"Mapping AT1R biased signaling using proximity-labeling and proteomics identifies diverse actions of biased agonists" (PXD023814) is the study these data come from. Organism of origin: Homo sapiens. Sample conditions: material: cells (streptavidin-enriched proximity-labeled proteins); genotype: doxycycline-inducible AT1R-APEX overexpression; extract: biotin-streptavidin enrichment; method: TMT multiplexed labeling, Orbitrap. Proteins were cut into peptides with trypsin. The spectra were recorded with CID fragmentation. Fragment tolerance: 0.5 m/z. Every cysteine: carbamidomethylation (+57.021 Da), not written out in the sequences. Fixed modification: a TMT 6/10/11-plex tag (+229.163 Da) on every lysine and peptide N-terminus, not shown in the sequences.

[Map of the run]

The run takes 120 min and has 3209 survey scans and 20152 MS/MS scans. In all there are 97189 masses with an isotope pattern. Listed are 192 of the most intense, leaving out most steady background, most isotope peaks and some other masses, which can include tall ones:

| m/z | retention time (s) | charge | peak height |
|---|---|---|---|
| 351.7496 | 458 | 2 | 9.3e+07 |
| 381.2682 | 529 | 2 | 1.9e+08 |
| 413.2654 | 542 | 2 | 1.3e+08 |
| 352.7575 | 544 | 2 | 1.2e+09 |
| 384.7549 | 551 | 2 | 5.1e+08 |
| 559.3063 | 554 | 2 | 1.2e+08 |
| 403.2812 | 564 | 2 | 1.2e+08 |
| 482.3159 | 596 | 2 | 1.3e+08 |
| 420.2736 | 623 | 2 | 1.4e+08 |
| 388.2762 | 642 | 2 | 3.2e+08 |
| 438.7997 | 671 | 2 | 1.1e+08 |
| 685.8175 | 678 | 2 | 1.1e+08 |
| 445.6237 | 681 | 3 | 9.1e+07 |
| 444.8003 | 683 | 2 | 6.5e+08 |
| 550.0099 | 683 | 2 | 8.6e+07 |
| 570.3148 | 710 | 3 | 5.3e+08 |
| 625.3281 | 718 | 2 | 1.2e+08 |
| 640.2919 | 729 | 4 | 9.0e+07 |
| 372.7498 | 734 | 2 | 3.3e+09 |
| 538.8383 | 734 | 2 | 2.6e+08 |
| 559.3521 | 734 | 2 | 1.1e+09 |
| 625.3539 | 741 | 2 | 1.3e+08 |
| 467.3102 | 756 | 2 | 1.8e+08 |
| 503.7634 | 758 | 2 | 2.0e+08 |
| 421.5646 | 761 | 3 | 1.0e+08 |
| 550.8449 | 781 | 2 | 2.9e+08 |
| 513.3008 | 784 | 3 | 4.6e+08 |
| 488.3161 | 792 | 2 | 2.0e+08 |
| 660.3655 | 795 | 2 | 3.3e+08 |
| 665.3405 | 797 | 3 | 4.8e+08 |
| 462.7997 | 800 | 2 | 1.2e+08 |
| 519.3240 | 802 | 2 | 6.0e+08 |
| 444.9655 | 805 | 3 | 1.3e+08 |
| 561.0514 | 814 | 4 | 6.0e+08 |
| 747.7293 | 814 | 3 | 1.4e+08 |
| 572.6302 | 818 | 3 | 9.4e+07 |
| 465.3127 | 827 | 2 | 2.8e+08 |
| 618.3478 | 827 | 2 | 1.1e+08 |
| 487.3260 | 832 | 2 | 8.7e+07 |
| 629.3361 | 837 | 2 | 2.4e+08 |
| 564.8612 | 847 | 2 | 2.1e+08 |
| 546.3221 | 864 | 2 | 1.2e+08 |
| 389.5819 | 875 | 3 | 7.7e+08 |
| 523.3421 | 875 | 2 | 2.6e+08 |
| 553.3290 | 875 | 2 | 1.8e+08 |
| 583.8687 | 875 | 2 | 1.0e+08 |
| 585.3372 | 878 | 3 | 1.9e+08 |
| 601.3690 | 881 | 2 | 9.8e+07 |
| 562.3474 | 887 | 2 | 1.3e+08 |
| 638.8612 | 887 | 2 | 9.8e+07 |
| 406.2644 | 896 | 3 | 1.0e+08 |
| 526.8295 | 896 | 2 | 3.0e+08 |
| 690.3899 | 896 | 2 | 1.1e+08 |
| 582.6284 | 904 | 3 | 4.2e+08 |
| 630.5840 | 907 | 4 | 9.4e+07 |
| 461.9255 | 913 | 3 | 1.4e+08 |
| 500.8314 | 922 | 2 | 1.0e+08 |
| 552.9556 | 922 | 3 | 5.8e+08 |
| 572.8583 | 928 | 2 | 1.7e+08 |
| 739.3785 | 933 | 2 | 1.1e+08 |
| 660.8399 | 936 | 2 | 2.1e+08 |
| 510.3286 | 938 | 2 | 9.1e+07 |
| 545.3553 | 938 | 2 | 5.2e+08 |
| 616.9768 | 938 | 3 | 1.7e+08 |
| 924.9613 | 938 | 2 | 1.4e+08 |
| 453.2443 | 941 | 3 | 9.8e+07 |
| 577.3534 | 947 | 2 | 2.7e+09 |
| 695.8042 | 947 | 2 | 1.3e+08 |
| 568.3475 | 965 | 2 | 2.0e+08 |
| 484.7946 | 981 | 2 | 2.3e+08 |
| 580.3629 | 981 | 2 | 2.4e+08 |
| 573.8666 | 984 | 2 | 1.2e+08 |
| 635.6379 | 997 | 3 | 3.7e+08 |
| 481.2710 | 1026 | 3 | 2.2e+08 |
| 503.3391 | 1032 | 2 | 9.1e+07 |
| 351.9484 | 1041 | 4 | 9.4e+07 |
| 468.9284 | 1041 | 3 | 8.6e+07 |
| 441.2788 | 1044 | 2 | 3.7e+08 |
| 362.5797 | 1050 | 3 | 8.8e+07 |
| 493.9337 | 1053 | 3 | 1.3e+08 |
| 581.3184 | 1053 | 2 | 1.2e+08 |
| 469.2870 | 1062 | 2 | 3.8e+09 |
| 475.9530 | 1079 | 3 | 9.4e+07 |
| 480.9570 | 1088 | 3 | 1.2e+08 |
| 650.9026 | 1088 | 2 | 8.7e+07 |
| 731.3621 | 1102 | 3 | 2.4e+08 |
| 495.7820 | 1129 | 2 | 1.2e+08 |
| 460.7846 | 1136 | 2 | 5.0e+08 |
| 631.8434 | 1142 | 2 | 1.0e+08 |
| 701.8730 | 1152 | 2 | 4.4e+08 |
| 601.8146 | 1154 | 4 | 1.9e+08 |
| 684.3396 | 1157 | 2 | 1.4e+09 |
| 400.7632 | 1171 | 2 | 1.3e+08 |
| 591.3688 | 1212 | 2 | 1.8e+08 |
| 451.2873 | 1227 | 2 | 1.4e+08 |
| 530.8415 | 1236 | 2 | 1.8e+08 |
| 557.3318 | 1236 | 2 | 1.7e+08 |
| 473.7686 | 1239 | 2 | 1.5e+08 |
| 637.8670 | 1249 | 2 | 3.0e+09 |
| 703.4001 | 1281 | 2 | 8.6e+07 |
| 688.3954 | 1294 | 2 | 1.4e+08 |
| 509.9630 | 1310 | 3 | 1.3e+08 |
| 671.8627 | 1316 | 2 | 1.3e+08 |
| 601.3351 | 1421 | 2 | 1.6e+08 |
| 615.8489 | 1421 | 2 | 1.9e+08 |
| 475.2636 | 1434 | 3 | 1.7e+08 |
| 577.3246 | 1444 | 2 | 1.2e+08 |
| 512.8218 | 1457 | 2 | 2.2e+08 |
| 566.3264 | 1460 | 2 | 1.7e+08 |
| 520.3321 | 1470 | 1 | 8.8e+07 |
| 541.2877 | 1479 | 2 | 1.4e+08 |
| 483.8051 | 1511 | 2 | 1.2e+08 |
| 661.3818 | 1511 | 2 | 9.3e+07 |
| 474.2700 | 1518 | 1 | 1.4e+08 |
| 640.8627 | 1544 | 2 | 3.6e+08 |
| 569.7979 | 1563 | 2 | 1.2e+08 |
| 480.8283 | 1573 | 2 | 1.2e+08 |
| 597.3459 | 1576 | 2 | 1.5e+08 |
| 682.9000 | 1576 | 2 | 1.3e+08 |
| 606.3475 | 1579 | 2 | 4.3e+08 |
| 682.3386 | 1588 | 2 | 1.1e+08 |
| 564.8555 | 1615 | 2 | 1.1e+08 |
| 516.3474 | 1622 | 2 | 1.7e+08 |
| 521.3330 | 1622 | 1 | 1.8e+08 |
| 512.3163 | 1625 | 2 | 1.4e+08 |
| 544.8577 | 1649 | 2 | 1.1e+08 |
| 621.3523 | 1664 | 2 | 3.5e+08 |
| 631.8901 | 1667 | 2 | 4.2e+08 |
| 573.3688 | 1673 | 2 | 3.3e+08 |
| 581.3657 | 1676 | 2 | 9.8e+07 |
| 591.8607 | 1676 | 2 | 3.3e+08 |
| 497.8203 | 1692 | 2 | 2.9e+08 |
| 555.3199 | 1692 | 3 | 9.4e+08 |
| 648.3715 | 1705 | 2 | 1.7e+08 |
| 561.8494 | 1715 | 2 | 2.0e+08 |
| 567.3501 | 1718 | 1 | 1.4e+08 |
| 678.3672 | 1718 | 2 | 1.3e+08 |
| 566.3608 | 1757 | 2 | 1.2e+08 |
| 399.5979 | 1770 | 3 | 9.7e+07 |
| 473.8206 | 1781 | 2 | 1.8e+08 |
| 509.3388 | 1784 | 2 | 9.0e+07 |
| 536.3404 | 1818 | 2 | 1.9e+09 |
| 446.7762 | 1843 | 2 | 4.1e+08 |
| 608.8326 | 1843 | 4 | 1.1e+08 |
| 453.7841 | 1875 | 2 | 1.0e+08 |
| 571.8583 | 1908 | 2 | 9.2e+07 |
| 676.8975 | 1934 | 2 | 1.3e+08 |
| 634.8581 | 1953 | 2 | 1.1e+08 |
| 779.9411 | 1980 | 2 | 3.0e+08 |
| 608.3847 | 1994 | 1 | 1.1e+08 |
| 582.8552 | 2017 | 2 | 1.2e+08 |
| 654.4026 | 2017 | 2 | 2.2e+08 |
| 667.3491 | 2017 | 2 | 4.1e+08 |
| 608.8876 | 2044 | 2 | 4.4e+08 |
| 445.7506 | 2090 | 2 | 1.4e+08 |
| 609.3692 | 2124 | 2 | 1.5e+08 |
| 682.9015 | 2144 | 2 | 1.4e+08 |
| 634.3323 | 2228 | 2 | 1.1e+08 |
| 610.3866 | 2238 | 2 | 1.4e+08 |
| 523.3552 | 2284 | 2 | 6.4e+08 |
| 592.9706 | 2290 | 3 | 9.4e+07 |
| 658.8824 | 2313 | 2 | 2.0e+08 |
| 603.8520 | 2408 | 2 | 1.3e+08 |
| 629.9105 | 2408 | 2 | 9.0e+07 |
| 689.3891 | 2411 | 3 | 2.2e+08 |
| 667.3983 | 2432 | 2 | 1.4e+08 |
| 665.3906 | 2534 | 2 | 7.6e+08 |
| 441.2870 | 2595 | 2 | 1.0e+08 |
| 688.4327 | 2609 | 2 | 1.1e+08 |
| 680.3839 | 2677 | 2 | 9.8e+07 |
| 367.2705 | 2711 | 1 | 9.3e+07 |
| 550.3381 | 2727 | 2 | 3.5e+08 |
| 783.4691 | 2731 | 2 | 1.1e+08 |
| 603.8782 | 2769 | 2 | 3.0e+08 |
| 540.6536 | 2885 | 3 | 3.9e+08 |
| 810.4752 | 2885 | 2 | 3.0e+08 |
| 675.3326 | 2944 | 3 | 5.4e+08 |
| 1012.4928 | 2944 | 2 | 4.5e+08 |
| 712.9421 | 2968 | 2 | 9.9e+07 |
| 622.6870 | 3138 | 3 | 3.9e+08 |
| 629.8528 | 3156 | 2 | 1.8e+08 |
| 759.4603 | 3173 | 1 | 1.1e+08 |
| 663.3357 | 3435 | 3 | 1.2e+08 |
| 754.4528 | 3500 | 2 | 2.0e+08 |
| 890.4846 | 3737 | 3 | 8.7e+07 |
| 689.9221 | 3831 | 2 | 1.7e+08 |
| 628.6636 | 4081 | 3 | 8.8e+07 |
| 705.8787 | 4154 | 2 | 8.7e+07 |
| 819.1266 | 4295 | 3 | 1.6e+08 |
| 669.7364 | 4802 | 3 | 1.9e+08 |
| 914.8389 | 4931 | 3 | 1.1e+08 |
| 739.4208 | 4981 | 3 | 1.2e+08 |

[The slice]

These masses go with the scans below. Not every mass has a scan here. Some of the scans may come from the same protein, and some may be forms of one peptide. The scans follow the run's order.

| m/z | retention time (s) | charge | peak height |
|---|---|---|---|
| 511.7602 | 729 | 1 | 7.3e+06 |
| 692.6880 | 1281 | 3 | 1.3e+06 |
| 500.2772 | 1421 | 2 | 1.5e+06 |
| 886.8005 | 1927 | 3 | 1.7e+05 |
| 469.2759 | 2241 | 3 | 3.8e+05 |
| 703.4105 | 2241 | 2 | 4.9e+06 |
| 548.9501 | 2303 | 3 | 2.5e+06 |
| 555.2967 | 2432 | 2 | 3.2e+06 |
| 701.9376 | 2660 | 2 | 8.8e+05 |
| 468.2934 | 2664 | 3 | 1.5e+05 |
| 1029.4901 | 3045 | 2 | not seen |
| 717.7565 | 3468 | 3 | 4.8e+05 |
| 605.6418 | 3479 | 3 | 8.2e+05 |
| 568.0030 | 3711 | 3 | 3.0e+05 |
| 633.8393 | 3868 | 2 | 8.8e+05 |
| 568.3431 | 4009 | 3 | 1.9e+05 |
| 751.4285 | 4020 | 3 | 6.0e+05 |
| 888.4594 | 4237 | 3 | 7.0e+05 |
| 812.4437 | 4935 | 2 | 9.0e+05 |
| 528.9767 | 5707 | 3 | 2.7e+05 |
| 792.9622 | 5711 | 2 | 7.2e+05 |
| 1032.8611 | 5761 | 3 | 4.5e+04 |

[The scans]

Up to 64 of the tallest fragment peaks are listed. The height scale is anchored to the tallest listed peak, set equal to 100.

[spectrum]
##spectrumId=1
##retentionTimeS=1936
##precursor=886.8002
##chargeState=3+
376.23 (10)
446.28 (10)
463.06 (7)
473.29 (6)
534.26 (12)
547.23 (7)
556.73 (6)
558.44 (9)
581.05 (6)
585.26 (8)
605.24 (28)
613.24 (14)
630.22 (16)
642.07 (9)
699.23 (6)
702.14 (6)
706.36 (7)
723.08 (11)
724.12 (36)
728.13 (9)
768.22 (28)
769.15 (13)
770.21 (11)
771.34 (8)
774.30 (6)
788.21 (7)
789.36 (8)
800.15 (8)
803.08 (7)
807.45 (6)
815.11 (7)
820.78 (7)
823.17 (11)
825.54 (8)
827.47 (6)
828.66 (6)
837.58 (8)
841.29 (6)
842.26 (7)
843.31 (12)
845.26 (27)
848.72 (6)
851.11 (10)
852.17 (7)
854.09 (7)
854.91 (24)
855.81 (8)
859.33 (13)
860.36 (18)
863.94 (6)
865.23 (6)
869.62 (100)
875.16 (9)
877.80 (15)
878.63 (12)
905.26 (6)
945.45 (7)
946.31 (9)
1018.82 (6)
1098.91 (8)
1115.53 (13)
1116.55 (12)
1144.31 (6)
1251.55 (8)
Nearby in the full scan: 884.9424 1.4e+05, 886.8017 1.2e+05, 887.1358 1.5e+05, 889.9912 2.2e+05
Annotated peaks:
  869.62 b7
  768.22 y5
  605.24 y4
  877.80 b15(2+)
  613.24 b10(2+)
  769.15 y5 M+1
  1115.53 y8
  534.26 y3
  1116.55 y8 M+1
  376.23 y1
  642.07 b11(2+)
  558.44 y8(2+)
  946.31 b16(2+)
  585.26 b4
  820.78 b14(2+)
  463.06 y2
  905.26 y6
  699.23 b5
  774.30 y12(2+)
Rank 1: GAQVNAVNQNGCTPLHYAASK
Estimated confidence: confident

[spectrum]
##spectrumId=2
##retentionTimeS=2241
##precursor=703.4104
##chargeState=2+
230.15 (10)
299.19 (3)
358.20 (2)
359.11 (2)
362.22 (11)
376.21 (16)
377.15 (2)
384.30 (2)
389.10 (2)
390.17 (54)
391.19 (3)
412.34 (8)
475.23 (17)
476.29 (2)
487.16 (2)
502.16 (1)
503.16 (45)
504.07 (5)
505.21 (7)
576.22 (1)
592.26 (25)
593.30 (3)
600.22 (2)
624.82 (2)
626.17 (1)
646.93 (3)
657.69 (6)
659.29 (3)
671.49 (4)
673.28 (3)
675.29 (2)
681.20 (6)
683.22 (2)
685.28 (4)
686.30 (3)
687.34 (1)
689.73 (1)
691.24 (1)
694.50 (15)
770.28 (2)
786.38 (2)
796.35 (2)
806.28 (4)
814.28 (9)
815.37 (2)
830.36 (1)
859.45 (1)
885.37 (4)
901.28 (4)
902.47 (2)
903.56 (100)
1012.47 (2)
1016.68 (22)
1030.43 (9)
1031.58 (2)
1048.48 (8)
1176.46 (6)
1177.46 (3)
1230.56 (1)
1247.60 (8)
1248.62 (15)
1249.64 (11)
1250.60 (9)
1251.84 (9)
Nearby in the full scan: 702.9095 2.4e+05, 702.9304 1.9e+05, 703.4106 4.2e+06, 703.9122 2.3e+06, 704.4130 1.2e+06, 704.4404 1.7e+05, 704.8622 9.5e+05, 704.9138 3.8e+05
Annotated peaks:
  903.56 y6
  390.17 b1
  503.16 b2
  592.26 y3
  1016.68 y7
  475.23 a2
  376.21 y1
  694.50 prec-18(2+)
  362.22 a1
  1030.43 b7
  814.28 b5
  505.21 y2
  504.07 b2 M+1
  901.28 b6
  806.28 y5
  885.37 y6-18
  391.19 b1 M+1
  593.30 y3 M+1
  673.28 a4
  786.38 a5
  902.47 b6 M+1
  796.35 b5-18
  1012.47 b7-18
  1031.58 b7 M+1
  377.15 y1 M+1
  815.37 b5 M+1
Rank 1: CLPTISEK
Estimated confidence: confident

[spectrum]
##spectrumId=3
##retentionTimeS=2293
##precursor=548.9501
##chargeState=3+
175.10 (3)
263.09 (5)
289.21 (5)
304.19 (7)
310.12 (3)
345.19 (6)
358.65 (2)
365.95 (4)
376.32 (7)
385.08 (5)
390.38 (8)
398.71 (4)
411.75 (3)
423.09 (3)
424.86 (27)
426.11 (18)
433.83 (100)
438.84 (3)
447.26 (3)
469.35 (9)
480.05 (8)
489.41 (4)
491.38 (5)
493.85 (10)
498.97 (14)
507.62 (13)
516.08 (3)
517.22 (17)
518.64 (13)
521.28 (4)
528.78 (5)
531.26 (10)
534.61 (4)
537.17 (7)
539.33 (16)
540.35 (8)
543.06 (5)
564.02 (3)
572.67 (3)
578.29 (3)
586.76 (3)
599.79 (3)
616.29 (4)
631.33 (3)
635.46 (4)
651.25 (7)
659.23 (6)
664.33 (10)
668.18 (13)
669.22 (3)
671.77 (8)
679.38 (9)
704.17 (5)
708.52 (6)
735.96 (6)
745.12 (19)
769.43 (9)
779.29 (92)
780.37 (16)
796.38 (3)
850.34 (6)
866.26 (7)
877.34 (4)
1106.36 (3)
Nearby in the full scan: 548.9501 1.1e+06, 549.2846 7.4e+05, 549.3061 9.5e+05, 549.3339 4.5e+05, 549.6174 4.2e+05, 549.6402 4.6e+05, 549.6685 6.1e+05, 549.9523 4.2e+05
Annotated peaks:
  433.83 y7(2+)
  779.29 b5
  424.86 y7-18(2+)
  426.11 y3
  517.22 b3
  780.37 b5 M+1
  539.33 y4
  668.18 y5
  664.33 b4
  769.43 y6
  866.26 y7
  651.25 y5-17
  735.96 b11(2+)
  289.21 y2
  491.38 y8(2+)
  385.08 y6(2+)
  438.84 b6(2+)
  669.22 y5 M+1
  1106.36 b8
  175.10 y1
Rank 1: MGVFDPTEIHNR
Estimated confidence: confident

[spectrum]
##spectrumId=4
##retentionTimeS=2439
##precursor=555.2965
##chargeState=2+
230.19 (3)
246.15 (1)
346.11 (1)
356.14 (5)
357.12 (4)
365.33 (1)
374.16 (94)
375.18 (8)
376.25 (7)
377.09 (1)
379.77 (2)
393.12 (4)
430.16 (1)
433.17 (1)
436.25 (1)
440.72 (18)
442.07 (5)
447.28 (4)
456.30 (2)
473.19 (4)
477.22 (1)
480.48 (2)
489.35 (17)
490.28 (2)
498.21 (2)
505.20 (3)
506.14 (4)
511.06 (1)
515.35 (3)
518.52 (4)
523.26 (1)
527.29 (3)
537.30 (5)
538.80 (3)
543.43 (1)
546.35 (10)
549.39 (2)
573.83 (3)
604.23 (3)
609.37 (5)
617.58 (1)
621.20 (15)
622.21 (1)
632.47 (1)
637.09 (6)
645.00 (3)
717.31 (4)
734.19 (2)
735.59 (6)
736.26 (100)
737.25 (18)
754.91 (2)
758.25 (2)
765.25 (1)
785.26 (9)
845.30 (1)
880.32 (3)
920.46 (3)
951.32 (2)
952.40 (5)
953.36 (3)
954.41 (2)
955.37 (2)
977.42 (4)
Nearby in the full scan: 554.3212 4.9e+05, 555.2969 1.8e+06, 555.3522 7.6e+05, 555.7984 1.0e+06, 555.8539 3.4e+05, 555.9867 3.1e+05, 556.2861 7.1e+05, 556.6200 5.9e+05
Annotated peaks:
  736.26 b4
  374.16 y4
  737.25 b4 M+1
  546.35 prec-18(2+)
  375.18 y4 M+1
  637.09 b3
  609.37 a3
  356.14 y4-18
  473.19 y5
  506.14 b2
  977.42 b7
  717.31 y7
  393.12 b1
  604.23 y6
  920.46 b6
Rank 1: YIMVPSGN
Estimated confidence: confident

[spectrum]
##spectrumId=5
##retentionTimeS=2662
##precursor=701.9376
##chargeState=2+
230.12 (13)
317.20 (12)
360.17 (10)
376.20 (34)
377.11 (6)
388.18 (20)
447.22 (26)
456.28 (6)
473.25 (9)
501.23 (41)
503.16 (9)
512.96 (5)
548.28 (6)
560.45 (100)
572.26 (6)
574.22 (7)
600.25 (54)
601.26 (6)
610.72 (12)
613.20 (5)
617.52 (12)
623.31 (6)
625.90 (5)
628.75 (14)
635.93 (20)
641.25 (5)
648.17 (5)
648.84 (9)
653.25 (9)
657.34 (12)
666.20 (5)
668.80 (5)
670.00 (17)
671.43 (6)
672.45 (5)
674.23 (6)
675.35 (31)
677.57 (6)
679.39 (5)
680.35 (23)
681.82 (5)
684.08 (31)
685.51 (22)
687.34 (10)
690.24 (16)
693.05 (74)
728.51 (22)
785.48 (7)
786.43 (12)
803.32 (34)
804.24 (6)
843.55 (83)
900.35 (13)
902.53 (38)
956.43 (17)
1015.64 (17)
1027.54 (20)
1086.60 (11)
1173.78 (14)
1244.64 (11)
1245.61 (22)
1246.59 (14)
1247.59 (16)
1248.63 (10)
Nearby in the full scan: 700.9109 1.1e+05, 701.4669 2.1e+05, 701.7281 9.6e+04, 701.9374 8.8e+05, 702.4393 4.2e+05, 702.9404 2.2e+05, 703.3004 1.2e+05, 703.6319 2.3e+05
Annotated peaks:
  560.45 y3
  843.55 b6
  693.05 prec-18(2+)
  600.25 b4
  501.23 b3
  902.53 y6
  803.32 y5
  376.20 y1
  675.35 y4
  447.22 y2
  728.51 b5
  388.18 b2
  1027.54 b8
  1015.64 y7
  956.43 b7
  786.43 y5-17
  657.34 y4-18
  317.20 b1
  1086.60 y8
  360.17 a2
  473.25 a3
  785.48 y5-18
  572.26 a4
  601.26 b4 M+1
  377.11 y1 M+1
  804.24 y5 M+1
Rank 1: SALVQDLAK
Estimated confidence: confident

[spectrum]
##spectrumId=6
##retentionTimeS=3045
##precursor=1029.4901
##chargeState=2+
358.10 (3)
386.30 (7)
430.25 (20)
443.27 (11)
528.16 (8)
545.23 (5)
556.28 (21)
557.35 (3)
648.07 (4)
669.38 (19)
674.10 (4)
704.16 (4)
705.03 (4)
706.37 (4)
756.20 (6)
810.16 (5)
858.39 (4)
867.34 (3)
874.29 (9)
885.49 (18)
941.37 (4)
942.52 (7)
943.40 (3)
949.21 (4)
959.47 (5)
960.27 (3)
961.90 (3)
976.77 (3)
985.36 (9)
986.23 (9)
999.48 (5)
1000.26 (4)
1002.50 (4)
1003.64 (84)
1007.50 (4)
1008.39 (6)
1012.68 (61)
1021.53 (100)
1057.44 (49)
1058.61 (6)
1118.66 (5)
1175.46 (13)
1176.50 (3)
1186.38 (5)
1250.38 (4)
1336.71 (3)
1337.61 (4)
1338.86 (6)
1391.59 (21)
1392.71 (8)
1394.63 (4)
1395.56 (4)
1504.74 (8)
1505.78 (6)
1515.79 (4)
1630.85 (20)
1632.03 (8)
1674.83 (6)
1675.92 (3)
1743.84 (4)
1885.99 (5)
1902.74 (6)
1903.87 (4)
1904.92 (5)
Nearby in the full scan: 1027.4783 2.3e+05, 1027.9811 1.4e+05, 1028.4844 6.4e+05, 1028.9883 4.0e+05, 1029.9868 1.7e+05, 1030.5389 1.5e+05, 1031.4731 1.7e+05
Annotated peaks: no assignments
Rank 1: unassigned

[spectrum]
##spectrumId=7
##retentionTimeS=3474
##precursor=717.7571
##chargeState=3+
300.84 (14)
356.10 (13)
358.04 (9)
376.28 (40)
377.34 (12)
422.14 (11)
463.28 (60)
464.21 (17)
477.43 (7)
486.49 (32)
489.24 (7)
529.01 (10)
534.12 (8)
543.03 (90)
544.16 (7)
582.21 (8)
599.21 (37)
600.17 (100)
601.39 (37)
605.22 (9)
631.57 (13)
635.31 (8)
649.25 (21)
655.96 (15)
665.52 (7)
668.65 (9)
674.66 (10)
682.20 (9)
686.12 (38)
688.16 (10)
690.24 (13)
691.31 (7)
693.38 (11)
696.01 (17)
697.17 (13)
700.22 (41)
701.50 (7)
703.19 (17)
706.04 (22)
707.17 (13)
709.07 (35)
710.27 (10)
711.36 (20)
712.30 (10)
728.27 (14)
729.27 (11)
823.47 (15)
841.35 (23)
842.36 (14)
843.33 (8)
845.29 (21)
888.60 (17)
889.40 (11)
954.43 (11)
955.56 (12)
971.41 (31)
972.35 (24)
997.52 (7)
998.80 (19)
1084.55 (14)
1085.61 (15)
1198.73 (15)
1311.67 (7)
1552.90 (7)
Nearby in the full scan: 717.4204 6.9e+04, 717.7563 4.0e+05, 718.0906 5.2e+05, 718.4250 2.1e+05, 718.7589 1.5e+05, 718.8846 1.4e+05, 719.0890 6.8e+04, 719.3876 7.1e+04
Annotated peaks:
  600.17 y3
  543.03 b7(2+)
  463.28 y2
  376.28 y1
  599.21 b3 or b8(2+)
  486.49 b2 or b6(2+)
  971.41 b6
  972.35 b6 M+1
  841.35 y5
  845.29 b12(2+)
  711.36 y4-17
  464.21 y2 M+1
  888.60 b13(2+) or y13-18(2+)
  655.96 b9(2+)
  823.47 y5-18
  842.36 y5 M+1
  1084.55 b7
  728.27 y4
  300.84 y3(2+)
  377.34 y1 M+1
  954.43 y6
  358.04 b1 or y1-18
  1552.90 y11
Rank 1: QQLDEQILLLQHSK
Estimated confidence: confident

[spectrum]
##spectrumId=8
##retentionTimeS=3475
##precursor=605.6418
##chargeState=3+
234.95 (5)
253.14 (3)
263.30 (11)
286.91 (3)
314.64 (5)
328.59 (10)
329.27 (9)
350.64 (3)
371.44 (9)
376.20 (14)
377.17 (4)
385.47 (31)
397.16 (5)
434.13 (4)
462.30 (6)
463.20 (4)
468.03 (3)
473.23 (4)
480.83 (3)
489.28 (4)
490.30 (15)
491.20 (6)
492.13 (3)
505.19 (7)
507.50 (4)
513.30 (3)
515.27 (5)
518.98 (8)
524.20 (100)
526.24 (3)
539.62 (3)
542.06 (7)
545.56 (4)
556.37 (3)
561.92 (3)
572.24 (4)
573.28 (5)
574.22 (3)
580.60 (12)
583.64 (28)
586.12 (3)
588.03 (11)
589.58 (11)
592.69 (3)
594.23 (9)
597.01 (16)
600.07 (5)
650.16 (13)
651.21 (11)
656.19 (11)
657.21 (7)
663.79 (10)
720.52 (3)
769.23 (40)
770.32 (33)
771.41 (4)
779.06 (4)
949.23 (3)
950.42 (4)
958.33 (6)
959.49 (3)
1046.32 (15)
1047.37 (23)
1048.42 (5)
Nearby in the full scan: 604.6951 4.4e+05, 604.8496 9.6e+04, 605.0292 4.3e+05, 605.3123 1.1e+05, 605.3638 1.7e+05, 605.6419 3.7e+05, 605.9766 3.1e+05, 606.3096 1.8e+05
Annotated peaks:
  524.20 y9(2+)
  769.23 b5
  385.47 b5(2+)
  583.64 b9(2+)
  1046.32 y9
  650.16 y5
  580.60 y10(2+)
  656.19 b4
  263.30 b3(2+)
  328.59 b4(2+)
  518.98 b8(2+)
  462.30 b7(2+)
  779.06 y6
  468.03 b2
  949.23 y8
Rank 1: THGMLPGLEPFSHY
Estimated confidence: confident

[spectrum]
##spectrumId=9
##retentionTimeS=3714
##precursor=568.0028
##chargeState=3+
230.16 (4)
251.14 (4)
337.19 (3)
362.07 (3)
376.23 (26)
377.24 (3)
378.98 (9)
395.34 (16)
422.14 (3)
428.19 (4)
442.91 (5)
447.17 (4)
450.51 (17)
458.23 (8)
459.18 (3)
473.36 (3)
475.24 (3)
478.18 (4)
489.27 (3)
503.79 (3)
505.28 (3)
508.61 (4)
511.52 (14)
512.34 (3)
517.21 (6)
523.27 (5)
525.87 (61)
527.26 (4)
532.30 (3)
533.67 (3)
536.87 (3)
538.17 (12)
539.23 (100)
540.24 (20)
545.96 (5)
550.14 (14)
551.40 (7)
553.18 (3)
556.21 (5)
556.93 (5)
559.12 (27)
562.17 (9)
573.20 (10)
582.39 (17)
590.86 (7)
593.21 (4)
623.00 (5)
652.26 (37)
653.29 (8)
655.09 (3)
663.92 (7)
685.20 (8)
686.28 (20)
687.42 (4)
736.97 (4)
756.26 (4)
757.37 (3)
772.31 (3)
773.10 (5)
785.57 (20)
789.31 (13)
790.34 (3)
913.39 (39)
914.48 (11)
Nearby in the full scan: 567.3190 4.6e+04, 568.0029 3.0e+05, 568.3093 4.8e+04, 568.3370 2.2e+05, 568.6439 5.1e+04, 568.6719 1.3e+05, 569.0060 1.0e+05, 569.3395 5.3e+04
Annotated peaks:
  539.23 y2
  525.87 b7(2+)
  913.39 b6
  652.26 y3
  376.23 y1
  686.28 b4
  540.24 y2 M+1
  582.39 b8(2+)
  395.34 y4(2+)
  789.31 y4
  914.48 b6 M+1
  573.20 b3
  562.17 prec-18(3+)
  458.23 b2
  653.29 y3 M+1
  663.92 b9(2+)
  687.42 b4 M+1
  377.24 y1 M+1
  772.31 y4-17
  790.34 y4 M+1
Rank 1: LDDIVQHIYK
Estimated confidence: confident

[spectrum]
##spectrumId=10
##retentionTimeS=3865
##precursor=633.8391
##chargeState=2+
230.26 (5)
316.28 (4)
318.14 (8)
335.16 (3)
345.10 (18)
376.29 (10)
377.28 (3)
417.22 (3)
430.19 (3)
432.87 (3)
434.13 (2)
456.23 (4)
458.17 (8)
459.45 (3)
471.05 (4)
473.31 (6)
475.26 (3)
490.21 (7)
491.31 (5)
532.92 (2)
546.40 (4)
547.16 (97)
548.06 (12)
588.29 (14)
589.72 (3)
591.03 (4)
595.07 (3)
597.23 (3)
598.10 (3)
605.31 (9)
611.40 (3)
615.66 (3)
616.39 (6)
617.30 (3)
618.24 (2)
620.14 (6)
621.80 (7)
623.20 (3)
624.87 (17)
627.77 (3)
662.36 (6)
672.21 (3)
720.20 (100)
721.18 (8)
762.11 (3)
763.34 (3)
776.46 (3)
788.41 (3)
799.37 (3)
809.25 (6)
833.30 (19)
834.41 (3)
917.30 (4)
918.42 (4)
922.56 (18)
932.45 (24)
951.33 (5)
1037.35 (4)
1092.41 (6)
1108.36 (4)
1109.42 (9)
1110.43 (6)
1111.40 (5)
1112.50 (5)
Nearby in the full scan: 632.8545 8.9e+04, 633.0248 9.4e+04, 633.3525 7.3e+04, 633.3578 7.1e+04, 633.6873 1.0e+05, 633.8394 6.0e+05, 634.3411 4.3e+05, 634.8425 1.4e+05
Annotated peaks:
  720.20 b4
  547.16 y4
  932.45 b6
  833.30 b5
  922.56 y7
  345.10 b1
  624.87 prec-18(2+)
  548.06 y4 M+1
  605.31 b3
  721.18 b4 M+1
  458.17 b2
  809.25 y6
  1092.41 b7
  430.19 a2
  335.16 y2
  834.41 b5 M+1
  434.13 y3
Rank 1: DLFDLVCR
Estimated confidence: confident

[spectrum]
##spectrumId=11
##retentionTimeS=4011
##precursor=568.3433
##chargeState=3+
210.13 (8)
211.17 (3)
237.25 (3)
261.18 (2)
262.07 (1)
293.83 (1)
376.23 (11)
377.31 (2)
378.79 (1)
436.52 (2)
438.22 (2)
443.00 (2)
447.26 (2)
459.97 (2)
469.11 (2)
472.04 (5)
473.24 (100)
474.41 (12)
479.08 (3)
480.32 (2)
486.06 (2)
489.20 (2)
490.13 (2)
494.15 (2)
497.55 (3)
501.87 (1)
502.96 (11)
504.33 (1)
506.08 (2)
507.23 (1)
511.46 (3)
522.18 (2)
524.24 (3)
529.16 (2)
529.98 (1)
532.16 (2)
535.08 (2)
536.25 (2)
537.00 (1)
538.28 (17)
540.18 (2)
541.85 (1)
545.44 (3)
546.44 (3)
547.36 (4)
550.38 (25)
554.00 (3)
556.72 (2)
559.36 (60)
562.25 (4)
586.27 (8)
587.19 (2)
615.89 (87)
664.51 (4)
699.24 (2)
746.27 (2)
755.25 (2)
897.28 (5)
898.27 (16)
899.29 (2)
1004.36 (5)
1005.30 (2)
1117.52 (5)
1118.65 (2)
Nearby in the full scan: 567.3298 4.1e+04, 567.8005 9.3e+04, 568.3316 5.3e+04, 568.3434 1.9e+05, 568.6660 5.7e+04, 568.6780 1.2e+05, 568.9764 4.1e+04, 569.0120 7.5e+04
Annotated peaks:
  473.24 y2
  615.89 b9(2+)
  559.36 b8(2+)
  550.38 b8-18(2+)
  474.41 y2 M+1
  376.23 y1
  502.96 b7(2+)
  586.27 y3
  1004.36 b7
  1117.52 b8
  547.36 b3
  664.51 b10(2+)
  237.25 y2(2+)
  479.08 y6(2+)
  587.19 y3 M+1
  746.27 b5
  1005.30 b7 M+1
  1118.65 b8 M+1
  377.31 y1 M+1
Rank 1: GFLAQEELLPK
Estimated confidence: confident

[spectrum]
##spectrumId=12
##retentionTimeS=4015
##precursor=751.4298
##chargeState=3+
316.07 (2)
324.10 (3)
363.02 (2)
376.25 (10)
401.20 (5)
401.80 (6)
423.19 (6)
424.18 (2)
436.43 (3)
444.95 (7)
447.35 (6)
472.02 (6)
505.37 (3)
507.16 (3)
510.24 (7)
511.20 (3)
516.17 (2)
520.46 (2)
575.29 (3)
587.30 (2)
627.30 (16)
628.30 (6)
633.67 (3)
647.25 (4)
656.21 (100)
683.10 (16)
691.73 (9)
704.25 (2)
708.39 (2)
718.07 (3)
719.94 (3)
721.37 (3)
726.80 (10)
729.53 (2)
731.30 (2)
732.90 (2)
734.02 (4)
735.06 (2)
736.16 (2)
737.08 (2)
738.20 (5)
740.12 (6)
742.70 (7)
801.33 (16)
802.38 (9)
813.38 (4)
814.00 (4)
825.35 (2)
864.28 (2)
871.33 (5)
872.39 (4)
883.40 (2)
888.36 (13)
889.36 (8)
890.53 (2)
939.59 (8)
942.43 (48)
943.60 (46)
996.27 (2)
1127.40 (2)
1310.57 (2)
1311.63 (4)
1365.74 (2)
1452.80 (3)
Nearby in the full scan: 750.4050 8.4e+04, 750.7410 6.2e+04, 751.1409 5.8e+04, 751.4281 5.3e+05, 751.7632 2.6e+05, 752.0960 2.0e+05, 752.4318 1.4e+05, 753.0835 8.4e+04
Annotated peaks:
  656.21 y10(2+)
  942.43 b8
  801.33 y5
  683.10 b12(2+)
  627.30 b5
  888.36 y6
  726.80 b13(2+)
  376.25 y1
  691.73 y11(2+)
  802.38 y5 M+1
  510.24 b4-18
  628.30 b5 M+1
  447.35 y2
  401.20 y5(2+)
  813.38 y13(2+)
  575.29 y3
  1310.57 y10
  704.25 y4
Rank 1: LGGAVPFAPPEVSPEQAK
Estimated confidence: confident

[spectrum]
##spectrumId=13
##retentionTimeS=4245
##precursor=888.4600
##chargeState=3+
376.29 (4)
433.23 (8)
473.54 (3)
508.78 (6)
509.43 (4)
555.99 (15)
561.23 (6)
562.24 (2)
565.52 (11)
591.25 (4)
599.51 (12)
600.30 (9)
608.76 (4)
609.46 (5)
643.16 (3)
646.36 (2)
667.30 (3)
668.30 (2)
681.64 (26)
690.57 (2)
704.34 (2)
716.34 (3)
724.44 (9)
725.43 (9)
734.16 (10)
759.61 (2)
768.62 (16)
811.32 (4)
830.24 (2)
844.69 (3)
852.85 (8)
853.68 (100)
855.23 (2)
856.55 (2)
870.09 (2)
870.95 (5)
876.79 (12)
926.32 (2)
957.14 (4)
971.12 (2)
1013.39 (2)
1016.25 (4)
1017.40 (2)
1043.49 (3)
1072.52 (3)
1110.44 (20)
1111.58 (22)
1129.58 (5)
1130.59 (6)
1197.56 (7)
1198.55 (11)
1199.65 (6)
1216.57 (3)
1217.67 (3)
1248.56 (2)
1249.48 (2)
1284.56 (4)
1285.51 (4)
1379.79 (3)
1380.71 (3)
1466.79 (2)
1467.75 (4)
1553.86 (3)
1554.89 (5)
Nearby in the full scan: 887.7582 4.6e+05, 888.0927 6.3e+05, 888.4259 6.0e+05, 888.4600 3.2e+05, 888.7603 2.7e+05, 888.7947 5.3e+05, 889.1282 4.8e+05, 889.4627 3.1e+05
Annotated peaks:
  681.64 b10-18(2+)
  1111.58 b8-18
  1110.44 y8
  768.62 b12-18(2+)
  555.99 y8(2+)
  599.51 y9(2+)
  565.52 b8(2+)
  1198.55 b9-18
  734.16 b11(2+)
  724.44 y4 or y11(2+)
  433.23 y2
  1197.56 y9
  561.23 y3
  1129.58 b8
  376.29 y1
  1284.56 y10
  811.32 y5
  1553.86 b12
  667.30 b4
  1216.57 b9
  1379.79 b10
  1380.71 b10 M+1
  1466.79 b11
  562.24 y3 M+1
  1013.39 y7
Rank 1: INPIYDALSYSSPSDSYQGK
Estimated confidence: confident

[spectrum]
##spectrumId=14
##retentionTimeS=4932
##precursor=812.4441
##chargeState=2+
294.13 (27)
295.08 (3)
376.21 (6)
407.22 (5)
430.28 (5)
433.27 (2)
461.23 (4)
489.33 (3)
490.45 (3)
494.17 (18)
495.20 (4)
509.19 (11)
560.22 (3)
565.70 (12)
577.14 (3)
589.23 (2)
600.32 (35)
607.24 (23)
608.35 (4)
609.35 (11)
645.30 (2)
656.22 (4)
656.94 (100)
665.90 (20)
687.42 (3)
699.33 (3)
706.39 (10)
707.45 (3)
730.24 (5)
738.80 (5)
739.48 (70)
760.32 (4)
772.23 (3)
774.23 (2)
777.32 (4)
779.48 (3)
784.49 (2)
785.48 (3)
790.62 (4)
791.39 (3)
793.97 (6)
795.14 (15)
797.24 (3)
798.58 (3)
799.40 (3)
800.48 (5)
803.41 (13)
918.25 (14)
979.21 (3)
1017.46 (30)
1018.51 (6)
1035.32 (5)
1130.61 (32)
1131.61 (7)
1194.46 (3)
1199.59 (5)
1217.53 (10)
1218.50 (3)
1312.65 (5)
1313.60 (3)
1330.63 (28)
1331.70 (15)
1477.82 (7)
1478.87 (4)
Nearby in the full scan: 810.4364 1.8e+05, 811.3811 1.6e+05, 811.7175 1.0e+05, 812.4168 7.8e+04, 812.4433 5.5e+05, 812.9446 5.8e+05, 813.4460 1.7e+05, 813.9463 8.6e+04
Annotated peaks:
  1130.61 b9
  1017.46 b8
  1330.63 b11
  294.13 y2
  607.24 y5
  494.17 y4
  1331.70 b11 M+1
  918.25 b7
  803.41 prec-18(2+)
  706.39 y6
  1217.53 b10
  1131.61 b9 M+1
  1477.82 b12
  1018.51 b8 M+1
  1312.65 b11-18
  407.22 y3
  430.28 b2
  1199.59 b10-18
  1478.87 b12 M+1
  608.35 y5 M+1
  777.32 y7
  495.20 y4 M+1
  1218.50 b10 M+1
  1194.46 y11
  707.45 y6 M+1
  645.30 b4
  589.23 y5-18
Rank 1: SITNDSAVLSLFQ
Estimated confidence: confident

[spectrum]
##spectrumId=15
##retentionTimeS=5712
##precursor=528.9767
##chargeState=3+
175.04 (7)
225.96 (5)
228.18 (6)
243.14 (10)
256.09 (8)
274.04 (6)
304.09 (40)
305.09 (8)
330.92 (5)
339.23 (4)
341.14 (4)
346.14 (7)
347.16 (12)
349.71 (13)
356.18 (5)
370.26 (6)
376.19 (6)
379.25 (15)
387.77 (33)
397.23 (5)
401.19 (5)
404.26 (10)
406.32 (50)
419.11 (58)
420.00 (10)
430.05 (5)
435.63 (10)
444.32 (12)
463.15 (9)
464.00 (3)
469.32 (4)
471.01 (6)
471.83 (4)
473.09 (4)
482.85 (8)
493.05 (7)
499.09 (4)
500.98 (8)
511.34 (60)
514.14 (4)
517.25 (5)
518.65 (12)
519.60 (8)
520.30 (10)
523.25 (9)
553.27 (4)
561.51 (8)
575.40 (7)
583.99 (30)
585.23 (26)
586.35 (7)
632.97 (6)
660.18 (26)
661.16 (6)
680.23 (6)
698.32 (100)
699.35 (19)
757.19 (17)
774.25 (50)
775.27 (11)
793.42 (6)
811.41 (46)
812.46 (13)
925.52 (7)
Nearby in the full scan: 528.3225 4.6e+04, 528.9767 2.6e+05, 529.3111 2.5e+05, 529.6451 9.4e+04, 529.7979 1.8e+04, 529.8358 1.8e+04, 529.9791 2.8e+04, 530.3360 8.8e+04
Annotated peaks:
  698.32 b4
  419.11 y3
  774.25 y6
  406.32 b5(2+)
  811.41 b5
  304.09 y2
  387.77 y6(2+)
  583.99 b8(2+)
  660.18 y5
  699.35 b4 M+1
  757.19 y6-17
  812.46 b5 M+1
  349.71 b4(2+)
  444.32 y7(2+)
  775.27 y6 M+1
  420.00 y3 M+1
  435.63 y7-17(2+) or y7-18(2+)
  463.15 b6(2+)
  925.52 b6
  175.04 y1
  661.16 y5 M+1
  793.42 b5-18
  514.14 y4-18
Rank 1: LLELLNQLDER
Estimated confidence: confident

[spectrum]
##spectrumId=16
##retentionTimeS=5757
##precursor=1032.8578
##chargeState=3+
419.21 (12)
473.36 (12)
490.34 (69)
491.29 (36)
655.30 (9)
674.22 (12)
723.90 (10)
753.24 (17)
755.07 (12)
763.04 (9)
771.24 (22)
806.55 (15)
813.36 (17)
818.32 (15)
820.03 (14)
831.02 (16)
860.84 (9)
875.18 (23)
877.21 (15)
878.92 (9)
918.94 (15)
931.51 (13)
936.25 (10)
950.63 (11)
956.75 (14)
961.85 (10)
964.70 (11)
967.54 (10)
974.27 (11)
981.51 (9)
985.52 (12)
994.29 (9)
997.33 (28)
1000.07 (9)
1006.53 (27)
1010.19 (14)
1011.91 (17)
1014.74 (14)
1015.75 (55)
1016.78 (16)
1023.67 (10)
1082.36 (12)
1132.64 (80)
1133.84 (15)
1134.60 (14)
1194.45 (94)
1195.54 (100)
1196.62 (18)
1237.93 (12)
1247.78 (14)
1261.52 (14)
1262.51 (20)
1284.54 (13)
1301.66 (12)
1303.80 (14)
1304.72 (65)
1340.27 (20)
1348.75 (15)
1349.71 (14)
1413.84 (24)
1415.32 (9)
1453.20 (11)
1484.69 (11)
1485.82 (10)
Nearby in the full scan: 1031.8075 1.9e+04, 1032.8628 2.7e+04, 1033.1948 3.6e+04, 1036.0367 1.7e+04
Annotated peaks:
  1194.45 b8
  1132.64 y10
  490.34 y4
  1015.75 y19(2+)
  875.18 b14(2+)
  818.32 b5 or b13(2+)
  1348.75 y12
  918.94 b15(2+)
  1247.78 b21(2+)
  1349.71 y12 M+1
  419.21 y3
Rank 1: NQFQAFTQPATDGLSEPDVFAIAPFR
Estimated confidence: fairly confident

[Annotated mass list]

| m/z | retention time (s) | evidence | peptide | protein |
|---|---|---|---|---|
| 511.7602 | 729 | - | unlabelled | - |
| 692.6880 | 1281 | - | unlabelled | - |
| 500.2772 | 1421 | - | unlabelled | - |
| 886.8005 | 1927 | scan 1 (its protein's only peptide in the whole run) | GAQVNAVNQNGCTPLHYAASK | PSMD10 (rests on one peptide) |
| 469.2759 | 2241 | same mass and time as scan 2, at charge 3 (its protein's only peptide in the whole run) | CLPTISEK | CELSR2 (rests on one peptide) |
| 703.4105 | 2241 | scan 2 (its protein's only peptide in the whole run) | CLPTISEK | CELSR2 (rests on one peptide) |
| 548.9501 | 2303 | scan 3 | MGVFDPTEIHNR | CNIH4 |
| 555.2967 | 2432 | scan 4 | YIMVPSGN | CNIH4 |
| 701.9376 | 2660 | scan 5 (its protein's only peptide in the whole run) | SALVQDLAK | CCNB1 (rests on one peptide) |
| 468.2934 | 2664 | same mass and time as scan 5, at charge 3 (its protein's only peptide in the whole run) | SALVQDLAK | CCNB1 (rests on one peptide) |
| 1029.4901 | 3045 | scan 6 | unlabelled | - |
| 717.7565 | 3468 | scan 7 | QQLDEQILLLQHSK | PALM2AKAP2 |
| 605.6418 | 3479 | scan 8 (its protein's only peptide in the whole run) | THGMLPGLEPFSHY | NRCAM (rests on one peptide) |
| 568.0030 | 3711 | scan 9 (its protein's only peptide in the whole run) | LDDIVQHIYK | SPAG5 (rests on one peptide) |
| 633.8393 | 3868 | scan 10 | DLFDLVCR | NF2 |
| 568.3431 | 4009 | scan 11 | GFLAQEELLPK | NF2 |
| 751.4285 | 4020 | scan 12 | LGGAVPFAPPEVSPEQAK | Uncharacterized protein FLJ45252 (Q6ZSR9) |
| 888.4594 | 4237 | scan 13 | INPIYDALSYSSPSDSYQGK | NECTIN2 |
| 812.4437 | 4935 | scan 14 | SITNDSAVLSLFQ | HGS |
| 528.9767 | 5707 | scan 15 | LLELLNQLDER | HGS |
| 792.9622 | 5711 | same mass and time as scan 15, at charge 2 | LLELLNQLDER | HGS |
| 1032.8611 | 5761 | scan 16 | NQFQAFTQPATDGLSEPDVFAIAPFR | Uncharacterized protein FLJ45252 (Q6ZSR9) |

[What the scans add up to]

- Scans 3 and 4: 2 peptides of Protein cornichon homolog 4 (CNIH4, Q9P003). These scans cover residues 85-104 of its 139 residues.
- Scans 10 and 11: 2 peptides of Merlin (NF2, P35240). These scans cover residues 45-52 and 161-171 of its 595 residues.
- Scans 12 and 16: 2 peptides of Uncharacterized protein FLJ45252 (Q6ZSR9). These scans cover residues 81-98 and 106-131 of its 355 residues.
- Scans 14 and 15: 2 peptides of Hepatocyte growth factor-regulated tyrosine kinase substrate (HGS, O14964). These scans cover residues 432-444 and 453-463 of its 777 residues.